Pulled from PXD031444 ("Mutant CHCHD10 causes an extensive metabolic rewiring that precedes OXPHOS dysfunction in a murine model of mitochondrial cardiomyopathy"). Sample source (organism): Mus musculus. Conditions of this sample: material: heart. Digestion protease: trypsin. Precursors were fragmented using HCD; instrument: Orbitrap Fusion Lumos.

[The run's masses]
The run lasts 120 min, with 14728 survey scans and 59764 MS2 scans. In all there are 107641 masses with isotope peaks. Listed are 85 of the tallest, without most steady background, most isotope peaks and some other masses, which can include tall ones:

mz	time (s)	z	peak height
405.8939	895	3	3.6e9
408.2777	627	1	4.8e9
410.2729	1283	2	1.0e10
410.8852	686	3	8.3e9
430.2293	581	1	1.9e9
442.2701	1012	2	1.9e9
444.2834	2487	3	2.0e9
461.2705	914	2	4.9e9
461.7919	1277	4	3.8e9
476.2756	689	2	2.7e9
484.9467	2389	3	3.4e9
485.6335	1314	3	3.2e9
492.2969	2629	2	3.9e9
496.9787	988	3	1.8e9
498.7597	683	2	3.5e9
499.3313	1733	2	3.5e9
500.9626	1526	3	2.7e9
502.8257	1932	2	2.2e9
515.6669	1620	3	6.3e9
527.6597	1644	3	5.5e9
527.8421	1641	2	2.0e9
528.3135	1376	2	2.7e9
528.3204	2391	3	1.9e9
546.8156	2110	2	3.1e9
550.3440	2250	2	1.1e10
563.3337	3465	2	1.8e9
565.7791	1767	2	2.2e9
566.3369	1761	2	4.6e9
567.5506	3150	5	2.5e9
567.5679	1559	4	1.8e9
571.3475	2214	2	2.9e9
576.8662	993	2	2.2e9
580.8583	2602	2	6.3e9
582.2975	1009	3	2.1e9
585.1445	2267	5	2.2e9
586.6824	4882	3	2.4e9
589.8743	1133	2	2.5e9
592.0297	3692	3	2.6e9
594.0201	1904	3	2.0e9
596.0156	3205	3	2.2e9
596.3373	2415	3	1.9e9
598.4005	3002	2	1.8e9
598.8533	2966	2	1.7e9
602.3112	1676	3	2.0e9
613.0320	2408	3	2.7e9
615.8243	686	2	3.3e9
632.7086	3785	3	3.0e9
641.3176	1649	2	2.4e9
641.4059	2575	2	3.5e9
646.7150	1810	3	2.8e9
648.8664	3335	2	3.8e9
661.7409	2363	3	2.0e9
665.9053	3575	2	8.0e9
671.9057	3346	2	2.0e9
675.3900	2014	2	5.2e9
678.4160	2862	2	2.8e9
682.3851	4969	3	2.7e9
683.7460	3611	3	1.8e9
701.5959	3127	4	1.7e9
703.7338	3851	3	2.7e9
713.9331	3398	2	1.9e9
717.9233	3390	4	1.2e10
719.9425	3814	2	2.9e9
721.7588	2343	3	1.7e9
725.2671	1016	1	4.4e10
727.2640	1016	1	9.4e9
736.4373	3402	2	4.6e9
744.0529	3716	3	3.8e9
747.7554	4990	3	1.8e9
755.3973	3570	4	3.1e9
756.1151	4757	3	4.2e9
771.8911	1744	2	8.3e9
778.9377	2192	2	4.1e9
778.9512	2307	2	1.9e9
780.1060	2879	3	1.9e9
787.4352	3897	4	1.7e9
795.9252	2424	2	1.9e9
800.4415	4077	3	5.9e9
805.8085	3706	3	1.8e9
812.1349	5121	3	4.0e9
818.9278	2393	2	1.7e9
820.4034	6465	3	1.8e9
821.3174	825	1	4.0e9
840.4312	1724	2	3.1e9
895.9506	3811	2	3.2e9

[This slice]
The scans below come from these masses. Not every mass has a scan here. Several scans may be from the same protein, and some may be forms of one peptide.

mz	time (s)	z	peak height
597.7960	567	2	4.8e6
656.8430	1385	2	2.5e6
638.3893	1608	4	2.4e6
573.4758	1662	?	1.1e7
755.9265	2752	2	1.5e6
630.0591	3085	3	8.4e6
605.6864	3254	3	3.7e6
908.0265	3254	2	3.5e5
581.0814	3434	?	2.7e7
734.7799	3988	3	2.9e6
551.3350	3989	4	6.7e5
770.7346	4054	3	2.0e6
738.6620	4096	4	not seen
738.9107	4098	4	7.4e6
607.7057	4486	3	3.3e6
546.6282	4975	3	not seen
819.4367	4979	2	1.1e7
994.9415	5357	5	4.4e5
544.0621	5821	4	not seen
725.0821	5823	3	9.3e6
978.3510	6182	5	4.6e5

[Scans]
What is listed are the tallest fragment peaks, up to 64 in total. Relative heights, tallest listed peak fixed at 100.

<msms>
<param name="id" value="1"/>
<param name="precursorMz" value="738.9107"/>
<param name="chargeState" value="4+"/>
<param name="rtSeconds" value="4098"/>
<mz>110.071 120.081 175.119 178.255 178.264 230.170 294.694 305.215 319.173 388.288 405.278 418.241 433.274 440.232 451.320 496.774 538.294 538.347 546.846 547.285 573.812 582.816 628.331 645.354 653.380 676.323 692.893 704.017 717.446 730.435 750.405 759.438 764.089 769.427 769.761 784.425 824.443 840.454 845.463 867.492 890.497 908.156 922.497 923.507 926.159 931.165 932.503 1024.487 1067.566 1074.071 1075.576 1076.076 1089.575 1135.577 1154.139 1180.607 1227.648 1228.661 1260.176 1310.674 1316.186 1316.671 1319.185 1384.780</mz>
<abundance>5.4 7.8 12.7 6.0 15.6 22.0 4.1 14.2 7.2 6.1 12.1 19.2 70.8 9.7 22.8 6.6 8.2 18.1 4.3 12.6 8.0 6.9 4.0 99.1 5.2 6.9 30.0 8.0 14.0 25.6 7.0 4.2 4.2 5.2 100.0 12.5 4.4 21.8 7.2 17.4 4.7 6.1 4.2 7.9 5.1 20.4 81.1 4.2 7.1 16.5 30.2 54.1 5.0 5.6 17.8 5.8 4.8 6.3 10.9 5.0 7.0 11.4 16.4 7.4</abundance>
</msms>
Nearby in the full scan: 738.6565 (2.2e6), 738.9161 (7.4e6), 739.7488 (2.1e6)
Possible sequences:
- [TMTpro]-QPDPMK[TMTpro]FDYLK[TMTpro]EEVGSR with an M+1 precursor 0.99
Source protein: Arginine-hydroxylase NDUFAF5, mitochondrial (Ndufaf5, A2APY7)
Peak labels: y14+++ = 769.761 | b3 = 645.354 | b1 = 433.274 | y9++ = 692.893 | y16+++ = 840.454 | y4 = 418.241 | y14++ = 1154.139 | tag ion = 305.215 | y1 = 175.119 | y5 = 547.285 | b8++ = 784.425 | a1 = 405.278 | y16++ = 1260.176 | immonium F = 120.081 | y9 = 1384.780 | b13+++ = 845.463 | y3 = 319.173 | y10++ = 750.405 | y6 = 676.323 | b6++ = 653.380 | b11+++ = 759.438 | b10++ = 922.497 | b3-NH3 = 628.331

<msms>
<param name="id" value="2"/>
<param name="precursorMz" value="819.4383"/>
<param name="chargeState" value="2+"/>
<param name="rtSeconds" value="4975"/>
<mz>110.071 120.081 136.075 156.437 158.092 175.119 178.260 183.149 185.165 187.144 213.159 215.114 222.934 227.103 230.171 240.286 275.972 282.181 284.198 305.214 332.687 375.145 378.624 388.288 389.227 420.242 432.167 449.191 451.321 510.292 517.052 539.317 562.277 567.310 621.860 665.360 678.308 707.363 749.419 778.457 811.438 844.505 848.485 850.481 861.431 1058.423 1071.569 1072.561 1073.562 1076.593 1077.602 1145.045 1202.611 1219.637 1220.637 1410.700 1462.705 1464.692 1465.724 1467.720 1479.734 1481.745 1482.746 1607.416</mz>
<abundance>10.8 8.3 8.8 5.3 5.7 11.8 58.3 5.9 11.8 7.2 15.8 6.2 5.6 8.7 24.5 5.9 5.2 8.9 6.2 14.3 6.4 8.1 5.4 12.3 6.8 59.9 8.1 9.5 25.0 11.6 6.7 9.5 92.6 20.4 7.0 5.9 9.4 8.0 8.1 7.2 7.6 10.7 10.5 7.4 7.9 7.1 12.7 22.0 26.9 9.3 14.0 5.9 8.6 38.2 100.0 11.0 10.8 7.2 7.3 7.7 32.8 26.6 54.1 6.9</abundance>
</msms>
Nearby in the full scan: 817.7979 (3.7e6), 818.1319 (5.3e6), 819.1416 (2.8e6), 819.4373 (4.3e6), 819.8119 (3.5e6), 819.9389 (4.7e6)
Possible sequences:
- [TMTpro]-DFPLALDIGC[Carbamidomethyl]GR 0.99
Source protein: Arginine-hydroxylase NDUFAF5, mitochondrial (Ndufaf5, A2APY7)
Peak labels: y5 = 562.277 | b1 = 420.242 | b2 = 567.310 | tag ion = 305.214 | y10 = 1071.569 | y1 = 175.119 | internal PLALD = 510.292 | b5 = 848.485 | y4 = 449.191 | a2 = 539.317 | b7 = 1076.593 | internal PLA = 282.181 | immonium F = 120.081 | y4-NH3 = 432.167 | y3-NH3 = 375.145 | y8 = 861.431 | y2-NH3 = 215.114 | y1-NH3 = 158.092

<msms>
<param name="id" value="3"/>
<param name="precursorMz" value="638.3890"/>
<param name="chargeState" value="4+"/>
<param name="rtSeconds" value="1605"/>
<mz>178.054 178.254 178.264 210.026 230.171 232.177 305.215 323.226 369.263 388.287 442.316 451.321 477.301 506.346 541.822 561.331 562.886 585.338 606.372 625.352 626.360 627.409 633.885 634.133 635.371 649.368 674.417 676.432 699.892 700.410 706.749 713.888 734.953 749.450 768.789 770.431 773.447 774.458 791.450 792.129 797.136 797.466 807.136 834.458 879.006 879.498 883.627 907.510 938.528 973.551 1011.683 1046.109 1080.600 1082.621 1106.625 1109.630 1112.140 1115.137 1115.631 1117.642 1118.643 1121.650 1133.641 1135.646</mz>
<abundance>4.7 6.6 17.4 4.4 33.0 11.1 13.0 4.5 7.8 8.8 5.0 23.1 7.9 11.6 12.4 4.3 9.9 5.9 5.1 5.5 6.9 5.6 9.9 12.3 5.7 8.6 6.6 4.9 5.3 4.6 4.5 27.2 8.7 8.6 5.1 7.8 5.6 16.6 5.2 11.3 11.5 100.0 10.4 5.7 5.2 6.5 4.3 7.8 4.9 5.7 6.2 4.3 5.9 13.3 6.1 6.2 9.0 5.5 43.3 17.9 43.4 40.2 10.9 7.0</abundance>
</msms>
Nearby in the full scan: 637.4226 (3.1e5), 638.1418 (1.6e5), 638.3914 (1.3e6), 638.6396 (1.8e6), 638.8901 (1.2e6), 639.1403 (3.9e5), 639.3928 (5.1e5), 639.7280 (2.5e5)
Possible sequences:
- [TMTpro]-K[TMTpro]SEESQEIQK[TMTpro]K[TMTpro] 0.99
Source protein: Rho-associated protein kinase 2 (Rock2, P70336)
Peak labels: b7++ = 713.888 | y1 = 451.321 | tag ion = 305.215 | b4++ = 541.822 | precursor-NH3++++ = 634.133 | y3++ = 506.346 | y4++ = 562.886 | precursor-H2O++++ = 633.885 | y7++ = 734.953 | b6++ = 649.368 | b3++ = 477.301 | b1++ = 369.263 | b8++ = 770.431 | y10++ = 907.510 | y3 = 1011.683 | b5++ = 585.338 | b9++ = 834.458 | y5++ = 627.409 | y2++ = 442.316 | y2 = 883.627

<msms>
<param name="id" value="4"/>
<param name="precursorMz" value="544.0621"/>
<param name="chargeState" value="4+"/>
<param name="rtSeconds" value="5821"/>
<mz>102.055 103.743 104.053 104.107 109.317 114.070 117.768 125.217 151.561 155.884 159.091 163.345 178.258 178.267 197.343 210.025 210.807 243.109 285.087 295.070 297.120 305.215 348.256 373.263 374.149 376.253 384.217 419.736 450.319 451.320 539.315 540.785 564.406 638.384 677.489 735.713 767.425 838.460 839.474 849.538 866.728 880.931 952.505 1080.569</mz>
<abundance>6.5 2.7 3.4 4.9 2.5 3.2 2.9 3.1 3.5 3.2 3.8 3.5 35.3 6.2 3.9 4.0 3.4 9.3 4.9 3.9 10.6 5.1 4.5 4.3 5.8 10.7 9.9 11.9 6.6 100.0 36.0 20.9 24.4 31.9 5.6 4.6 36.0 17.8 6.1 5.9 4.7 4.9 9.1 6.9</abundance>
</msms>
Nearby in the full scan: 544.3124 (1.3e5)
Possible sequences:
- [TMTpro]-AYVEANQMLGDLIK[TMTpro] 0.99
Source protein: Pyruvate carboxylase, mitochondrial (Pc, Q05920)
Peak labels: y1 = 451.320 | b2 = 539.315 | b4 = 767.425 | b3 = 638.384 | y2 = 564.406 | b5 = 838.460 | b1 = 376.253 | internal NQ = 243.109 | b6 = 952.505 | b7 = 1080.569 | immonium E = 102.055 | y5 = 849.538 | internal NQM = 374.149 | y3 = 677.489 | tag ion = 305.215 | a1 = 348.256 | immonium M = 104.053

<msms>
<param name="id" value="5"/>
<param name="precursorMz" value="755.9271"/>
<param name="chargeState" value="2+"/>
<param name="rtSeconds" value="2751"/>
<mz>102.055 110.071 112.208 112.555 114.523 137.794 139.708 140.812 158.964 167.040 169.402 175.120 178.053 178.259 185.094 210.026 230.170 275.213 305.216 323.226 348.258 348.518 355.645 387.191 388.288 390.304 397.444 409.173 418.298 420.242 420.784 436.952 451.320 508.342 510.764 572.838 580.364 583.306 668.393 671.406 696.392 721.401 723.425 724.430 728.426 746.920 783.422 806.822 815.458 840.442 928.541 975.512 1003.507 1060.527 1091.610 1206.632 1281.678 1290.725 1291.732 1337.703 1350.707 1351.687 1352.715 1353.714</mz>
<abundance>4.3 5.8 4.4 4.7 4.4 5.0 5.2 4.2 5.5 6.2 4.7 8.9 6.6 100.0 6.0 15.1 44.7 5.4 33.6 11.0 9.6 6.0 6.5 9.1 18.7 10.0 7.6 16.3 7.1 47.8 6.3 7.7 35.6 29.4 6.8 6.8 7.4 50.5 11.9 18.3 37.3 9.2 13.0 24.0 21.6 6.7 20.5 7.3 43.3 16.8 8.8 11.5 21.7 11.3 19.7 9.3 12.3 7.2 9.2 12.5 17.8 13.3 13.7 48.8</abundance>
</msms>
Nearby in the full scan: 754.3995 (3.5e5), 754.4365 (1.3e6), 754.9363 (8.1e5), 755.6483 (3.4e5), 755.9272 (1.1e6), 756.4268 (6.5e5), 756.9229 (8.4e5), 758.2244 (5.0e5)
Possible sequences:
- [TMTpro]-DYISGYGK[TMTpro] 0.99
Source protein: Ectonucleotide pyrophosphatase/phosphodiesterase family member 3 (Enpp3, Q6DYE8)
Peak labels: b2 = 583.306 | b1 = 420.242 | y5 = 815.458 | b3 = 696.392 | y1 = 451.320 | tag ion = 305.216 | y2 = 508.342 | b6 = 1003.507 | y4 = 728.426 | b4 = 783.422 | y7 = 1091.610 | y3 = 671.406 | b5 = 840.442 | a3 = 668.393 | a6 = 975.512 | b7 = 1060.527 | y6 = 928.541 | precursor-H2O++ = 746.920

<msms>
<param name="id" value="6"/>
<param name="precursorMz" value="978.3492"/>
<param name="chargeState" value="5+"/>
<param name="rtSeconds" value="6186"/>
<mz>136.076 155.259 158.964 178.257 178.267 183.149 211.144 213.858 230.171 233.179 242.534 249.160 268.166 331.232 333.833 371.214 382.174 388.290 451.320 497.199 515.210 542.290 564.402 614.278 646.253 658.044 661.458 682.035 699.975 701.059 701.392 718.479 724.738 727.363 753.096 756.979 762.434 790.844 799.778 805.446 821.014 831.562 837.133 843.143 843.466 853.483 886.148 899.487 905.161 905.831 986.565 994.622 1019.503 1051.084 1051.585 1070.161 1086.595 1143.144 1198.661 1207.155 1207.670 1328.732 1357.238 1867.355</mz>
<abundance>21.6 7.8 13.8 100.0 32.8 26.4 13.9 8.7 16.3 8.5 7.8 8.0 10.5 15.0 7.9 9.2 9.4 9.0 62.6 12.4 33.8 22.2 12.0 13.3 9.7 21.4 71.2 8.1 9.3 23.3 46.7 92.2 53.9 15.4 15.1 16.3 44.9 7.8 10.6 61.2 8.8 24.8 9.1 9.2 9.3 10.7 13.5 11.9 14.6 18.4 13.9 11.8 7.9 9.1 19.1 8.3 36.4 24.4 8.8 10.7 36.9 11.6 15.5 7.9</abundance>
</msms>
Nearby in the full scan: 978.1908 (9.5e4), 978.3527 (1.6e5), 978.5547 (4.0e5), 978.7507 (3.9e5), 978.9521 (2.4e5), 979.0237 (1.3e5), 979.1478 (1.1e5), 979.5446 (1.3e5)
Possible sequences:
- [TMTpro]-K[TMTpro]K[TMTpro]LDDQSEDEALELEGPLIMPGSGTDVLYIGPLK[TMTpro] 0.90
Source protein: a variant or close relative of Fermitin family homolog 2 (Fermt2, Q8CIB5)
Peak labels: y4 = 718.479 | y3 = 661.458 | y1 = 451.320 | b13+++ = 805.446 | b11+++ = 724.738 | b10+++ iso1 = 701.392 | b12+++ = 762.434 | b13++ = 1207.670 | b11++ = 1086.595 | internal PGSGTD = 515.210 | internal PL-CO = 183.149 | y5 = 831.562 | b12++ = 1143.144 | b10+++ = 701.059 | immonium Y = 136.076 | b9+++ = 658.044 | b10++ iso1 = 1051.585 | b5++ = 756.979 | b16++ = 1357.238 | y3++ = 331.232 | b16+++ = 905.161 | internal PL = 211.144 | b9++ = 986.565 | b15+++ = 886.148 | y2 = 564.402 | y6 = 994.622 | b15++ = 1328.732 | internal GPL = 268.166 | b14+++ = 843.143 | b10++ = 1051.084 | b13-H2O++ = 1198.661 | b6++ = 821.014

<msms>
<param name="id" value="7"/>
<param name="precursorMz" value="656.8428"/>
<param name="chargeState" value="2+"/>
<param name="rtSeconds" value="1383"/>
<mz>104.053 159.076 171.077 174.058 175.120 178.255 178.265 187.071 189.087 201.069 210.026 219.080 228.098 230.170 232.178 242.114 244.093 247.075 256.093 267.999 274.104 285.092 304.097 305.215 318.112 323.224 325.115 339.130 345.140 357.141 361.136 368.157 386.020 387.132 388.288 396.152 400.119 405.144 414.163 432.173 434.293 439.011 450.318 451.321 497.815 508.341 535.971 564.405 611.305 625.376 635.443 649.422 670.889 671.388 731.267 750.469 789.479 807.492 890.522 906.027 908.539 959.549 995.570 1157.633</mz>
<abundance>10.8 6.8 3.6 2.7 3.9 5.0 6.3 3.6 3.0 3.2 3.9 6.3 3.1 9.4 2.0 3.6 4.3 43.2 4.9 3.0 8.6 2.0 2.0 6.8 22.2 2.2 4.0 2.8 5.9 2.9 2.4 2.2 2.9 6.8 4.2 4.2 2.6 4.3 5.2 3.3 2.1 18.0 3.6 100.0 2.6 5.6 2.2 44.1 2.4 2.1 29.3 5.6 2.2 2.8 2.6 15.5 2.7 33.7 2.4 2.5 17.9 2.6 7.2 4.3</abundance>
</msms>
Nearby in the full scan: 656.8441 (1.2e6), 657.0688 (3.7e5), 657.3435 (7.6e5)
Possible sequences:
- MDASTGDAIK[TMTpro] 0.99
Source protein: Fermitin family homolog 2 (Fermt2, Q8CIB5)
Peak labels: y1 = 451.321 | y2 = 564.405 | b2 = 247.075 | y5 = 807.492 | y3 = 635.443 | b3 = 318.112 | y6 = 908.539 | y4 = 750.469 | immonium M = 104.053 | internal DAS = 274.104 | y7 = 995.570 | internal AS = 159.076 | tag ion = 305.215 | b4-H2O = 387.132 | a2 = 219.080 | internal TGDA = 345.140 | internal DAS-H2O = 256.093 | internal GDA = 244.093 | b4 = 405.144 | internal ST-H2O = 171.077 | internal DA = 187.071 | internal ST = 189.087 | y5-H2O = 789.479 | b8-H2O = 731.267 | internal STGD = 361.136 | y6-H2O = 890.522 | y1-NH3 = 434.293

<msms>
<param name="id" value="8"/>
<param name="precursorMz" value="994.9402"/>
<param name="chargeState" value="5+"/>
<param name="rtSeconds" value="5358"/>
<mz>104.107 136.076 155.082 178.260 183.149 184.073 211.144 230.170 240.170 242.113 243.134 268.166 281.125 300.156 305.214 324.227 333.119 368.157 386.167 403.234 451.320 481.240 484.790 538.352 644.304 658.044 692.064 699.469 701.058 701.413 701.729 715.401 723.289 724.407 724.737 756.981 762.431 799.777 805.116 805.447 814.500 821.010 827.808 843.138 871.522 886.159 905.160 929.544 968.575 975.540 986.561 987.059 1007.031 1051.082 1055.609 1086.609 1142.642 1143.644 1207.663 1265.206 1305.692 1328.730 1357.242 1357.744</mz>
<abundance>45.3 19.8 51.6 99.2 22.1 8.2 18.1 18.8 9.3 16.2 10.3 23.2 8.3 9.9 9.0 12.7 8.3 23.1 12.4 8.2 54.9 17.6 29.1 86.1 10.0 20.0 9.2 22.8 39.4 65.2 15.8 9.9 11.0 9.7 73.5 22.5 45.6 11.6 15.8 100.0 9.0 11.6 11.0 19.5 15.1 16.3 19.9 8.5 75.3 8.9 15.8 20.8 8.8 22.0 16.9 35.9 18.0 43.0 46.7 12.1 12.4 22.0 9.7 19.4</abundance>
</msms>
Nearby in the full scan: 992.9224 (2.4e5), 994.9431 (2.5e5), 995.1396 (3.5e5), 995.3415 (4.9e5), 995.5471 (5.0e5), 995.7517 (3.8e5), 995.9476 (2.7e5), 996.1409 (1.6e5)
Possible sequences:
- [TMTpro]-K[TMTpro]K[TMTpro]LDDQSEDEALELEGPLIMPGSGSIYSSPGLYSK[TMTpro] 0.99
Source protein: Fermitin family homolog 2 (Fermt2, Q8CIB5)
Peak labels: b13+++ = 805.447 | y2 = 538.352 | y6 = 968.575 | b11+++ = 724.737 | y3 = 701.413 | y1 = 451.320 | internal GP = 155.082 | b13++ = 1207.663 | b12+++ = 762.431 | b10+++ = 701.058 | b11++ = 1086.609 | y6++ = 484.790 | internal GPL = 268.166 | b4++ = 699.469 | b5++ = 756.981 | internal PL-CO = 183.149 | b10++ = 1051.082 | b15++ = 1328.730 | b9++ iso1 = 987.059 | b9+++ = 658.044 | b16+++ = 905.160 | immonium Y = 136.076 | b14+++ = 843.138 | b16++ iso1 = 1357.744 | internal PL = 211.144 | y8 = 1142.642 | y7 = 1055.609 | b15+++ = 886.159 | internal PGS = 242.113 | b9++ = 986.561 | y5 = 871.522 | internal PLI = 324.227 | y9 = 1305.692 | internal PGSGS = 386.167 | b6++ = 821.010 | internal LE = 243.134 | internal LEG = 300.156 | b16++ = 1357.242 | tag ion = 305.214 | y4 = 814.500

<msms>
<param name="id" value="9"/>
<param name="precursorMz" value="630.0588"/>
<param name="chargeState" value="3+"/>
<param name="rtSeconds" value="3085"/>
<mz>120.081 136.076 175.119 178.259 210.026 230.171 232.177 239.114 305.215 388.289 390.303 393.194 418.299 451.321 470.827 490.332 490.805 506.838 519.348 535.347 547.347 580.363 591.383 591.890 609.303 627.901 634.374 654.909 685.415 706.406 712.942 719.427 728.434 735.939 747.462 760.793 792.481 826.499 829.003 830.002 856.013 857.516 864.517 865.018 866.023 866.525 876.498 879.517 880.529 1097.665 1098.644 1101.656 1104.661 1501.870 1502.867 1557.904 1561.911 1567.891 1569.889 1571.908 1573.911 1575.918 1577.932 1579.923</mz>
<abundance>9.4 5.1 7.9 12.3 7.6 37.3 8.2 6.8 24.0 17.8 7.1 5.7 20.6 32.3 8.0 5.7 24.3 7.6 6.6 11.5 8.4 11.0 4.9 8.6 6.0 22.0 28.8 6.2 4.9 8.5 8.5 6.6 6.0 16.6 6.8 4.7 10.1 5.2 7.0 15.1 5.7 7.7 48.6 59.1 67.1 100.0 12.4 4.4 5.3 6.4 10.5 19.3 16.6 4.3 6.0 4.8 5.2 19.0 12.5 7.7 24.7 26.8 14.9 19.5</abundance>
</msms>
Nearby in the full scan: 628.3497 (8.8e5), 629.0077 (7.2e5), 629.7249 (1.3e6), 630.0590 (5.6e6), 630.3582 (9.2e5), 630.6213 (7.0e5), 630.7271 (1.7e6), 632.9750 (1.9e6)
Possible sequences:
- [TMTpro]-LTDLEK[TMTpro]EK[TMTpro] 0.99
Source protein: Rho-associated protein kinase 2 (Rock2, P70336)
Peak labels: y1 = 451.321 | b3 = 634.374 | tag ion = 305.215 | y5++ = 627.901 | b1 = 418.299 | y7++ = 735.939 | b5 = 876.498 | y2 = 580.363 | y3++ = 506.838 | a1 = 390.303 | b4 = 747.462 | b2 = 519.348 | b7++ = 719.427 | b6++ = 654.909 | y6++ = 685.415

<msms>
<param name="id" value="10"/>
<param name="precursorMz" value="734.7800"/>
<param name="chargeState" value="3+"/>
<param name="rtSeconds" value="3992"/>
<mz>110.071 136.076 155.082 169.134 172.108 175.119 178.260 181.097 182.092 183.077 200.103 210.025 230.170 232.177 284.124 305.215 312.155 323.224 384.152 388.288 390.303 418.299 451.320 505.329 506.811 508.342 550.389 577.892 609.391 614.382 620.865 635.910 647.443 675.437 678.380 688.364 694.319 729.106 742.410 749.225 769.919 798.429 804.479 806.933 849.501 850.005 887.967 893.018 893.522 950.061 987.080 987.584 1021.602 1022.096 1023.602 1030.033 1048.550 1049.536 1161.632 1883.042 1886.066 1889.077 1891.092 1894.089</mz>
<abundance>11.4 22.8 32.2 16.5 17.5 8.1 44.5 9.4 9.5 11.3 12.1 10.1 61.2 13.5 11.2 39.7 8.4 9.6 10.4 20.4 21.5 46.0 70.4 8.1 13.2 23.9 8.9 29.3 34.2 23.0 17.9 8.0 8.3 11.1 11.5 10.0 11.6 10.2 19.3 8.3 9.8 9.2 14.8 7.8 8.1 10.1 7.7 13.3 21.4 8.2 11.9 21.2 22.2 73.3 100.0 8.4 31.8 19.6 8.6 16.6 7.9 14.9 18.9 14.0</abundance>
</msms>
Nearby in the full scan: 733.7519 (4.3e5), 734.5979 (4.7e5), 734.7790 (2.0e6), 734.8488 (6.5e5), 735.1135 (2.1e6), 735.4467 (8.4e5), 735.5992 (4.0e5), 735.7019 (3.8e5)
Possible sequences:
- [TMTpro]-ISGLEEDLK[TMTpro]TGK[TMTpro] 0.99
Source protein: Rho-associated protein kinase 2 (Rock2, P70336)
Peak labels: y1 = 451.320 | b1 = 418.299 | tag ion = 305.215 | y3 = 609.391 | b7 = 1048.550 | y5++ = 577.892 | y2 = 508.342 | a1 = 390.303 | y11++ iso1 = 893.522 | b5 = 804.479 | y11++ = 893.018 | b4 = 675.437 | precursor-NH3+++ = 729.106 | y10++ iso1 = 850.005 | b8 = 1161.632 | a4 = 647.443 | y10++ = 849.501 | b2 = 505.329

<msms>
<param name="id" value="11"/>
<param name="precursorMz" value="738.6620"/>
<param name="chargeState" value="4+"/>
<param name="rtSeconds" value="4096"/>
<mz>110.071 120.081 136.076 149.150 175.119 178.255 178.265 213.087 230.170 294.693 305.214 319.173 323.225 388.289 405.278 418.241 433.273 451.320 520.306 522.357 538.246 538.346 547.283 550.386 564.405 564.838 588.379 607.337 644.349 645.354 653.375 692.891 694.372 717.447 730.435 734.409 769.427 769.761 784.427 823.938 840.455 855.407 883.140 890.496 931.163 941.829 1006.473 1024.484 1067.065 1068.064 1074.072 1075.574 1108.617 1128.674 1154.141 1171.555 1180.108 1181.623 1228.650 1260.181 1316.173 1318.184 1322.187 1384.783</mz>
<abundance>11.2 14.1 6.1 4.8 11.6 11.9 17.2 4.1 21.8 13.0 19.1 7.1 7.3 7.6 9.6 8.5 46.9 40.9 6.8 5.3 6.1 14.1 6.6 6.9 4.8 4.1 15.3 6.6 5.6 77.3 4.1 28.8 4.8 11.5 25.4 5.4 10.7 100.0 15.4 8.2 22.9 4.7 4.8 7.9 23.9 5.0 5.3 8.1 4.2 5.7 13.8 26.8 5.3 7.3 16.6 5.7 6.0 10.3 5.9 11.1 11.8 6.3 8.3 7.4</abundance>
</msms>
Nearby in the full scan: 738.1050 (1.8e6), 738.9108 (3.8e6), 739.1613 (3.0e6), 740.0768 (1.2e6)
Possible sequences:
- [TMTpro]-QPDPMK[TMTpro]FDYLK[TMTpro]EEVGSR 0.99
Source protein: Arginine-hydroxylase NDUFAF5, mitochondrial (Ndufaf5, A2APY7)
Peak labels: y14+++ = 769.761 | b3 = 645.354 | b1 = 433.273 | y9++ = 692.891 | y16+++ = 840.455 | tag ion = 305.214 | y14++ = 1154.141 | b8++ = 784.427 | immonium F = 120.081 | y1 = 175.119 | y16++ = 1260.181 | a1 = 405.278 | y4 = 418.241 | y11++ = 823.938 | y9 = 1384.783 | y3 = 319.173 | y5 = 547.283 | immonium Y = 136.076 | precursor-NH3++++ = 734.409 | y7 = 1108.617 | b6++ = 653.375 | internal PD = 213.087

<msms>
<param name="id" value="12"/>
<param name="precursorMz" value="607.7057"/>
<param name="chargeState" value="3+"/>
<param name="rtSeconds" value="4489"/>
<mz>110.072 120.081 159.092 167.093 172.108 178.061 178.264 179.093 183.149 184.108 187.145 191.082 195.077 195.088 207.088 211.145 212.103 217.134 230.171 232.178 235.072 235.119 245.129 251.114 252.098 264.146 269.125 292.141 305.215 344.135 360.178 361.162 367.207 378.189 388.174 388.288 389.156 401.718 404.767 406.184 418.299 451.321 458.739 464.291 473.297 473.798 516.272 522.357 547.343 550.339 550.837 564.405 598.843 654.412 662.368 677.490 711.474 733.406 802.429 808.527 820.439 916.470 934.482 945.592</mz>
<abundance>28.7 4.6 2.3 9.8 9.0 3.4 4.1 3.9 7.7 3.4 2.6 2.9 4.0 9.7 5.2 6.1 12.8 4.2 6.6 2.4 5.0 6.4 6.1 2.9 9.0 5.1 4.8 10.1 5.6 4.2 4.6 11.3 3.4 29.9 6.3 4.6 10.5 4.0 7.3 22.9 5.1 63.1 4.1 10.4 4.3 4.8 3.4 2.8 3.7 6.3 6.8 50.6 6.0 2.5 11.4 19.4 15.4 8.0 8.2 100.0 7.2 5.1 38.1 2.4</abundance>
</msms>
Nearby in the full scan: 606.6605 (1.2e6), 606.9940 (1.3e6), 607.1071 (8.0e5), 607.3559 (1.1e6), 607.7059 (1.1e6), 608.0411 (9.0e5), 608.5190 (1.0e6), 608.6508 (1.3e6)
Possible sequences:
- [TMTpro]-IEDASNPLLLK[TMTpro] 0.99
Source protein: MAP kinase-activated protein kinase 2 (Mapkapk2, P49138)
Peak labels: y1 = 451.321 | y2 = 564.405 | b6 = 934.482 | y3 = 677.490 | b3 = 662.368 | b5-H2O = 802.429 | b4 = 733.406 | b5 = 820.439 | tag ion = 305.215 | b6-H2O = 916.470 | b1 = 418.299 | b2 = 547.343

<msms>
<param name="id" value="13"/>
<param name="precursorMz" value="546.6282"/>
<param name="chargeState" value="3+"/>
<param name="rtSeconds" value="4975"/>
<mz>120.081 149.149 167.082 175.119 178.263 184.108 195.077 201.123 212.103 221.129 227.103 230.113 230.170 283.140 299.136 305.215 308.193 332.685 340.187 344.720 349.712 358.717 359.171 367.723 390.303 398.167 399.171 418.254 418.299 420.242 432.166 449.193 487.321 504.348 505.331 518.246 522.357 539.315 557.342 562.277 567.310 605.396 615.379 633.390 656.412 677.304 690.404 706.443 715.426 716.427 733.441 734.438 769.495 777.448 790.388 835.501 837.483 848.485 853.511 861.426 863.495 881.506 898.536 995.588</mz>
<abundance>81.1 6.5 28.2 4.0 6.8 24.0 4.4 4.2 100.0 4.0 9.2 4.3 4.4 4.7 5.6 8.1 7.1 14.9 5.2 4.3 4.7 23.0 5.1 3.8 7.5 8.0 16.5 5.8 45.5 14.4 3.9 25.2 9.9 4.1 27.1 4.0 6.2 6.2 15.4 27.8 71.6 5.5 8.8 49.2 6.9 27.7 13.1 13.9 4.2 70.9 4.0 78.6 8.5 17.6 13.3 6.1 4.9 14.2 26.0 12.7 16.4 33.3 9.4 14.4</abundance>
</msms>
Same neutral mass as scan 2, at another charge and at about the same time. The peaks in common include scan 2's b1, b2, b5, y1, y4, y5 and y8.
Possible sequences:
- [TMTpro]-DFPLALDIGC[Carbamidomethyl]GR 0.99
Source protein: Arginine-hydroxylase NDUFAF5, mitochondrial (Ndufaf5, A2APY7)
Peak labels: immonium F = 120.081 | b2 = 567.310 | y5 = 562.277 | y6 = 677.304 | y4 = 449.193 | b4 = 777.448 | b1 = 420.242 | b5 = 848.485 | y7 = 790.388 | y8 = 861.426 | tag ion = 305.215 | a2 = 539.315 | y1 = 175.119 | y4-NH3 = 432.166

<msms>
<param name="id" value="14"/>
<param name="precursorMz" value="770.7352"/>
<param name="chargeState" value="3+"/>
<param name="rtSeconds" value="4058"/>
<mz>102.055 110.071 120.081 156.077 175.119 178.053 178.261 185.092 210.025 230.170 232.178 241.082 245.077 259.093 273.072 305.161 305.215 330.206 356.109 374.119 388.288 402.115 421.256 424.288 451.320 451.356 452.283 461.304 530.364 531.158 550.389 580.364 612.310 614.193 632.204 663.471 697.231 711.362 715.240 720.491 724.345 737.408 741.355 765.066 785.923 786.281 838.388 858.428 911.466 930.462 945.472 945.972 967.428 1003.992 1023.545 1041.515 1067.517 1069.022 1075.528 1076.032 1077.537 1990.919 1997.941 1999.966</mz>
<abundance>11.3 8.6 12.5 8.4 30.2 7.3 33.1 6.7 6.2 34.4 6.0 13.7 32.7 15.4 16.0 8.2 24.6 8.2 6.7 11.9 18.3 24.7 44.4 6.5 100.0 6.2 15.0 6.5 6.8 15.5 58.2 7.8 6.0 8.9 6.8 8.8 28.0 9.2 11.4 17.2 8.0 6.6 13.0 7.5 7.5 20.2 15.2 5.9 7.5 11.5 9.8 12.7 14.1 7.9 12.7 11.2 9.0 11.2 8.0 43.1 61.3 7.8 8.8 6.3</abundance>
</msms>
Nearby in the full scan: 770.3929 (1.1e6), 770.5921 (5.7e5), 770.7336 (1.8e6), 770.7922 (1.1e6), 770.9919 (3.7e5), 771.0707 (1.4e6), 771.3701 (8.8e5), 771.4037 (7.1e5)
Possible sequences:
- [TMTpro]-FC[Carbamidomethyl]EVAK[TMTpro]ENGMDVFR 0.99
Source protein: Pyruvate carboxylase, mitochondrial (Pc, Q05920)
Peak labels: y3 = 421.256 | y1 = 175.119 | tag ion = 305.215 | y7 = 838.388 | b1 = 452.283 | y8 = 967.428 | b3 = 741.355 | b11++ iso1 = 945.972 | immonium F = 120.081 | immonium E = 102.055 | b11++ = 945.472 | y2-NH3 = 305.161 | y6 = 724.345 | precursor-NH3+++ = 765.066 | b5 = 911.466 | a1 = 424.288 | b2 = 612.310

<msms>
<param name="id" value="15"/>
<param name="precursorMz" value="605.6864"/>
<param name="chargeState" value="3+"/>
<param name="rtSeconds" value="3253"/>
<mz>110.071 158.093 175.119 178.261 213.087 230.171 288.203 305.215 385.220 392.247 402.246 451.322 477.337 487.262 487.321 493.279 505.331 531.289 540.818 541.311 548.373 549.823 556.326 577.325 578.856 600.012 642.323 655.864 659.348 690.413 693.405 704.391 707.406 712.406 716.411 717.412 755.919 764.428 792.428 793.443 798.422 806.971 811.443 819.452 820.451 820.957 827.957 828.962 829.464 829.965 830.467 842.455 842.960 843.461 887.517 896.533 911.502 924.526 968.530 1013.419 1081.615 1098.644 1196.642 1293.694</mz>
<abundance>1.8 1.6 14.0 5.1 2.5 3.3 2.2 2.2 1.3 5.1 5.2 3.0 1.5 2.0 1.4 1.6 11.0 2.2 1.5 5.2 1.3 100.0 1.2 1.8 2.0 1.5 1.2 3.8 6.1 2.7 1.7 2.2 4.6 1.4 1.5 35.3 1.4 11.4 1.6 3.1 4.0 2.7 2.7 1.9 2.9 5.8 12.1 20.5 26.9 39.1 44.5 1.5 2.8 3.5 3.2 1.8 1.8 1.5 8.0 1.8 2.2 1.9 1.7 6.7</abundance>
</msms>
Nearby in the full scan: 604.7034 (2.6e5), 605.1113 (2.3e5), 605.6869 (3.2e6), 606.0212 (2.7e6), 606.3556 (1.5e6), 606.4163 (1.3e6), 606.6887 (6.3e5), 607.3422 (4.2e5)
Possible sequences:
- [TMTpro]-SLPDLGLRQENIR 0.99
Source protein: Pyruvate carboxylase, mitochondrial (Pc, Q05920)
Peak labels: y9++ = 549.823 | b4 = 717.412 | y1 = 175.119 | b11++ = 764.428 | b2 = 505.331 | y8-NH3 = 968.530 | y11-NH3 = 1293.694 | y5 = 659.348 | y9-NH3++ = 541.311 | y3 = 402.246 | b1 = 392.247 | b10++ = 707.406 | y6-NH3 = 798.422 | y11++ = 655.864 | b6 = 887.517 | internal PD = 213.087 | y4 = 531.289 | y9-NH3 = 1081.615 | tag ion = 305.215 | y2 = 288.203 | b8++ = 578.856 | y9 = 1098.644 | y7-NH3 = 911.502 | y10-NH3 = 1196.642 | y1-NH3 = 158.093 | y8++ = 493.279 | a2 = 477.337 | y9-H2O++ = 540.818 | precursor-NH3+++ = 600.012 | b2-H2O = 487.321 | b11-NH3++ = 755.919 | y12++ = 712.406 | y3-NH3 = 385.220 | y5-NH3 = 642.323

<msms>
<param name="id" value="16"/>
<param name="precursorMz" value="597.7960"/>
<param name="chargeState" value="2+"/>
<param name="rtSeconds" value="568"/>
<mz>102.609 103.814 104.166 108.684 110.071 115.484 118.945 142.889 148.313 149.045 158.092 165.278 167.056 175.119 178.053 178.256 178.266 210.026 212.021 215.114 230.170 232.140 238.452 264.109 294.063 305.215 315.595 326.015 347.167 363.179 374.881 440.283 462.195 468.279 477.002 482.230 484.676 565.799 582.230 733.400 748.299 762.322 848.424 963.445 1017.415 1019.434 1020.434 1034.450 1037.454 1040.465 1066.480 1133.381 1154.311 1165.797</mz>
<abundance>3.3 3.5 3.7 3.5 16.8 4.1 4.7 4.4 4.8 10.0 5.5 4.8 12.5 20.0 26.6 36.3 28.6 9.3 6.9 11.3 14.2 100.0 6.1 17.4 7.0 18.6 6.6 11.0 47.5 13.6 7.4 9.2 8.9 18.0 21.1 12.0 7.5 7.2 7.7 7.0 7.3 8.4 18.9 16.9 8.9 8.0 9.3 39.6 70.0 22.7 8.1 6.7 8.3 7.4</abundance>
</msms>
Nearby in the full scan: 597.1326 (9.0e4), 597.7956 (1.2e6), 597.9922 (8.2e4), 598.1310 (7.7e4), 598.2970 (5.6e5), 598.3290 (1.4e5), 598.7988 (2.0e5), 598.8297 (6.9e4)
Possible sequences:
- [TMTpro]-YQHDDGR 0.99
Source protein: Glia maturation factor beta (Gmfb, Q9CQI3)
Peak labels: y2 = 232.140 | y3 = 347.167 | y1 = 175.119 | b4 = 848.424 | tag ion = 305.215 | b1 = 468.279 | b5 = 963.445 | immonium H = 110.071 | b5++ = 482.230 | y2-NH3 = 215.114 | a1 = 440.283 | y4 = 462.195 | y5-NH3 = 582.230 | b3 = 733.400 | y1-NH3 = 158.092

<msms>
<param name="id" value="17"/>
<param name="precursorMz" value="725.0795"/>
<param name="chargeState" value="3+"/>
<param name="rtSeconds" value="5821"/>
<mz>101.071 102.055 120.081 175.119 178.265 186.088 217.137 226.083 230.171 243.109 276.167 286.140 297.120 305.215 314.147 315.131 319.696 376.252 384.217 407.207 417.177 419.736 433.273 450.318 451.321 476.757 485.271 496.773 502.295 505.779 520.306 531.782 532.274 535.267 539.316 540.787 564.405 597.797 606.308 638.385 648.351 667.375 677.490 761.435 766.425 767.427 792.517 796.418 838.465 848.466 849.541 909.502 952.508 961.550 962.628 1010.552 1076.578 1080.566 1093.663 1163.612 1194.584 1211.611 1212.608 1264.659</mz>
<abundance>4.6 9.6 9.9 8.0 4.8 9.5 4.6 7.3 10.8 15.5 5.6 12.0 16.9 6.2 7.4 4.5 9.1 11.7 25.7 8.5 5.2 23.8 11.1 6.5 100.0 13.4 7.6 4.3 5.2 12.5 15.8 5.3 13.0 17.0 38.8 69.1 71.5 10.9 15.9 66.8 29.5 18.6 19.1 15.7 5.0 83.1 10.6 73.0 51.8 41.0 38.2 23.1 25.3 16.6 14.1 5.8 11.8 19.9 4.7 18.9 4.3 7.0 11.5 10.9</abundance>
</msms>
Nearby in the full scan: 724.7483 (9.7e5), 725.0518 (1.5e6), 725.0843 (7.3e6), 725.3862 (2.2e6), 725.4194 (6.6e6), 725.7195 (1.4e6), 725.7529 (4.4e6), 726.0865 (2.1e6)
The same neutral mass as scan 4, in a different charge state and at about the same time. Recurring here: that scan's b4, b5, b6, b7, y1, y2, y3 and y5.
Possible sequences:
- [TMTpro]-AYVEANQMLGDLIK[TMTpro] 0.99
Source protein: Pyruvate carboxylase, mitochondrial (Pc, Q05920)
Peak labels: y1 = 451.321 | b4 = 767.427 | y2 = 564.405 | b3 = 638.385 | b5 = 838.465 | b2 = 539.316 | y5 = 849.541 | b6 = 952.508 | b7 = 1080.566 | y3 = 677.490 | internal EAN-H2O = 297.120 | internal NQ = 243.109 | y6 = 962.628 | internal LGD = 286.140 | b1 = 376.252 | y4 = 792.517 | immonium E = 102.055 | internal AN = 186.088 | internal ANQ = 314.147 | b8 = 1211.611 | tag ion = 305.215 | y7 = 1093.663 | immonium Q = 101.071 | internal EAN = 315.131 | b8-NH3 = 1194.584
Probable second peptide in the scan: [TMTpro]-QSFELTSDLSILQMTR (3+, m/z 725.05): y1 = 175.119 | y2 = 276.167 | y3 = 407.207 | b2 = 520.306 | y4 = 535.267 | y5 = 648.351 | b3 = 667.375 | y6 = 761.435 | b4 = 796.418 | y7 = 848.466 | b5 = 909.502 | y8 = 961.550 | b6 = 1010.552 | y9 = 1076.578 | y10 = 1163.612 | b8 = 1212.608 | y11 = 1264.659

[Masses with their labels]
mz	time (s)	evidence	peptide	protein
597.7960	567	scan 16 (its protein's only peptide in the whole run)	[TMTpro]-YQHDDGR	Gmfb (rests on one peptide)
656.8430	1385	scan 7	MDASTGDAIK[TMTpro]	Fermt2
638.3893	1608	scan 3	[TMTpro]-K[TMTpro]SEESQEIQK[TMTpro]K[TMTpro]	Rock2
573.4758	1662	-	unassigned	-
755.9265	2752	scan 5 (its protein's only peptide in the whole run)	[TMTpro]-DYISGYGK[TMTpro]	Enpp3 (rests on one peptide)
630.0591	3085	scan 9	[TMTpro]-LTDLEK[TMTpro]EK[TMTpro]	Rock2
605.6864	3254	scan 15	[TMTpro]-SLPDLGLRQENIR	Pc
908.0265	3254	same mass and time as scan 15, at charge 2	[TMTpro]-SLPDLGLRQENIR	Pc
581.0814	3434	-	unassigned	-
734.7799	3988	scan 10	[TMTpro]-ISGLEEDLK[TMTpro]TGK[TMTpro]	Rock2
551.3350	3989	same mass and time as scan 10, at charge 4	[TMTpro]-ISGLEEDLK[TMTpro]TGK[TMTpro]	Rock2
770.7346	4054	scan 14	[TMTpro]-FC[Carbamidomethyl]EVAK[TMTpro]ENGMDVFR	Pc
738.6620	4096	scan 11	[TMTpro]-QPDPMK[TMTpro]FDYLK[TMTpro]EEVGSR	Ndufaf5
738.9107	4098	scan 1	[TMTpro]-QPDPMK[TMTpro]FDYLK[TMTpro]EEVGSR with an M+1 precursor	Ndufaf5
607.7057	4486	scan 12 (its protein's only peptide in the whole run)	[TMTpro]-IEDASNPLLLK[TMTpro]	Mapkapk2 (rests on one peptide)
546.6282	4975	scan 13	[TMTpro]-DFPLALDIGC[Carbamidomethyl]GR	Ndufaf5
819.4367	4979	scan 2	[TMTpro]-DFPLALDIGC[Carbamidomethyl]GR	Ndufaf5
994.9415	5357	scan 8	[TMTpro]-K[TMTpro]K[TMTpro]LDDQSEDEALELEGPLIMPGSGSIYSSPGLYSK[TMTpro]	Fermt2
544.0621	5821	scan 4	[TMTpro]-AYVEANQMLGDLIK[TMTpro]	Pc
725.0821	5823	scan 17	[TMTpro]-AYVEANQMLGDLIK[TMTpro]	Pc
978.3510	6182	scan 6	[TMTpro]-K[TMTpro]K[TMTpro]LDDQSEDEALELEGPLIMPGSGTDVLYIGPLK[TMTpro]	a variant or close relative of Fermt2

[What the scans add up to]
- Scans 1, 2, 11 and 13: 2 peptides of Arginine-hydroxylase NDUFAF5, mitochondrial (Ndufaf5, A2APY7). These scans cover residues 62-78 and 89-100 of its 343 residues.
- Scans 3, 9 and 10: 3 peptides of Rho-associated protein kinase 2 (Rock2, P70336). These scans cover residues 438-448, 648-659 and 676-683 of its 1388 residues.
- Scans 4, 14, 15 and 17: 3 peptides of Pyruvate carboxylase, mitochondrial (Pc, Q05920). These scans cover residues 356-368, 662-675 and 893-906 of its 1178 residues.
- Scans 6, 7 and 8: 3 peptides of Fermitin family homolog 2 (Fermt2, Q8CIB5) or of its close relatives.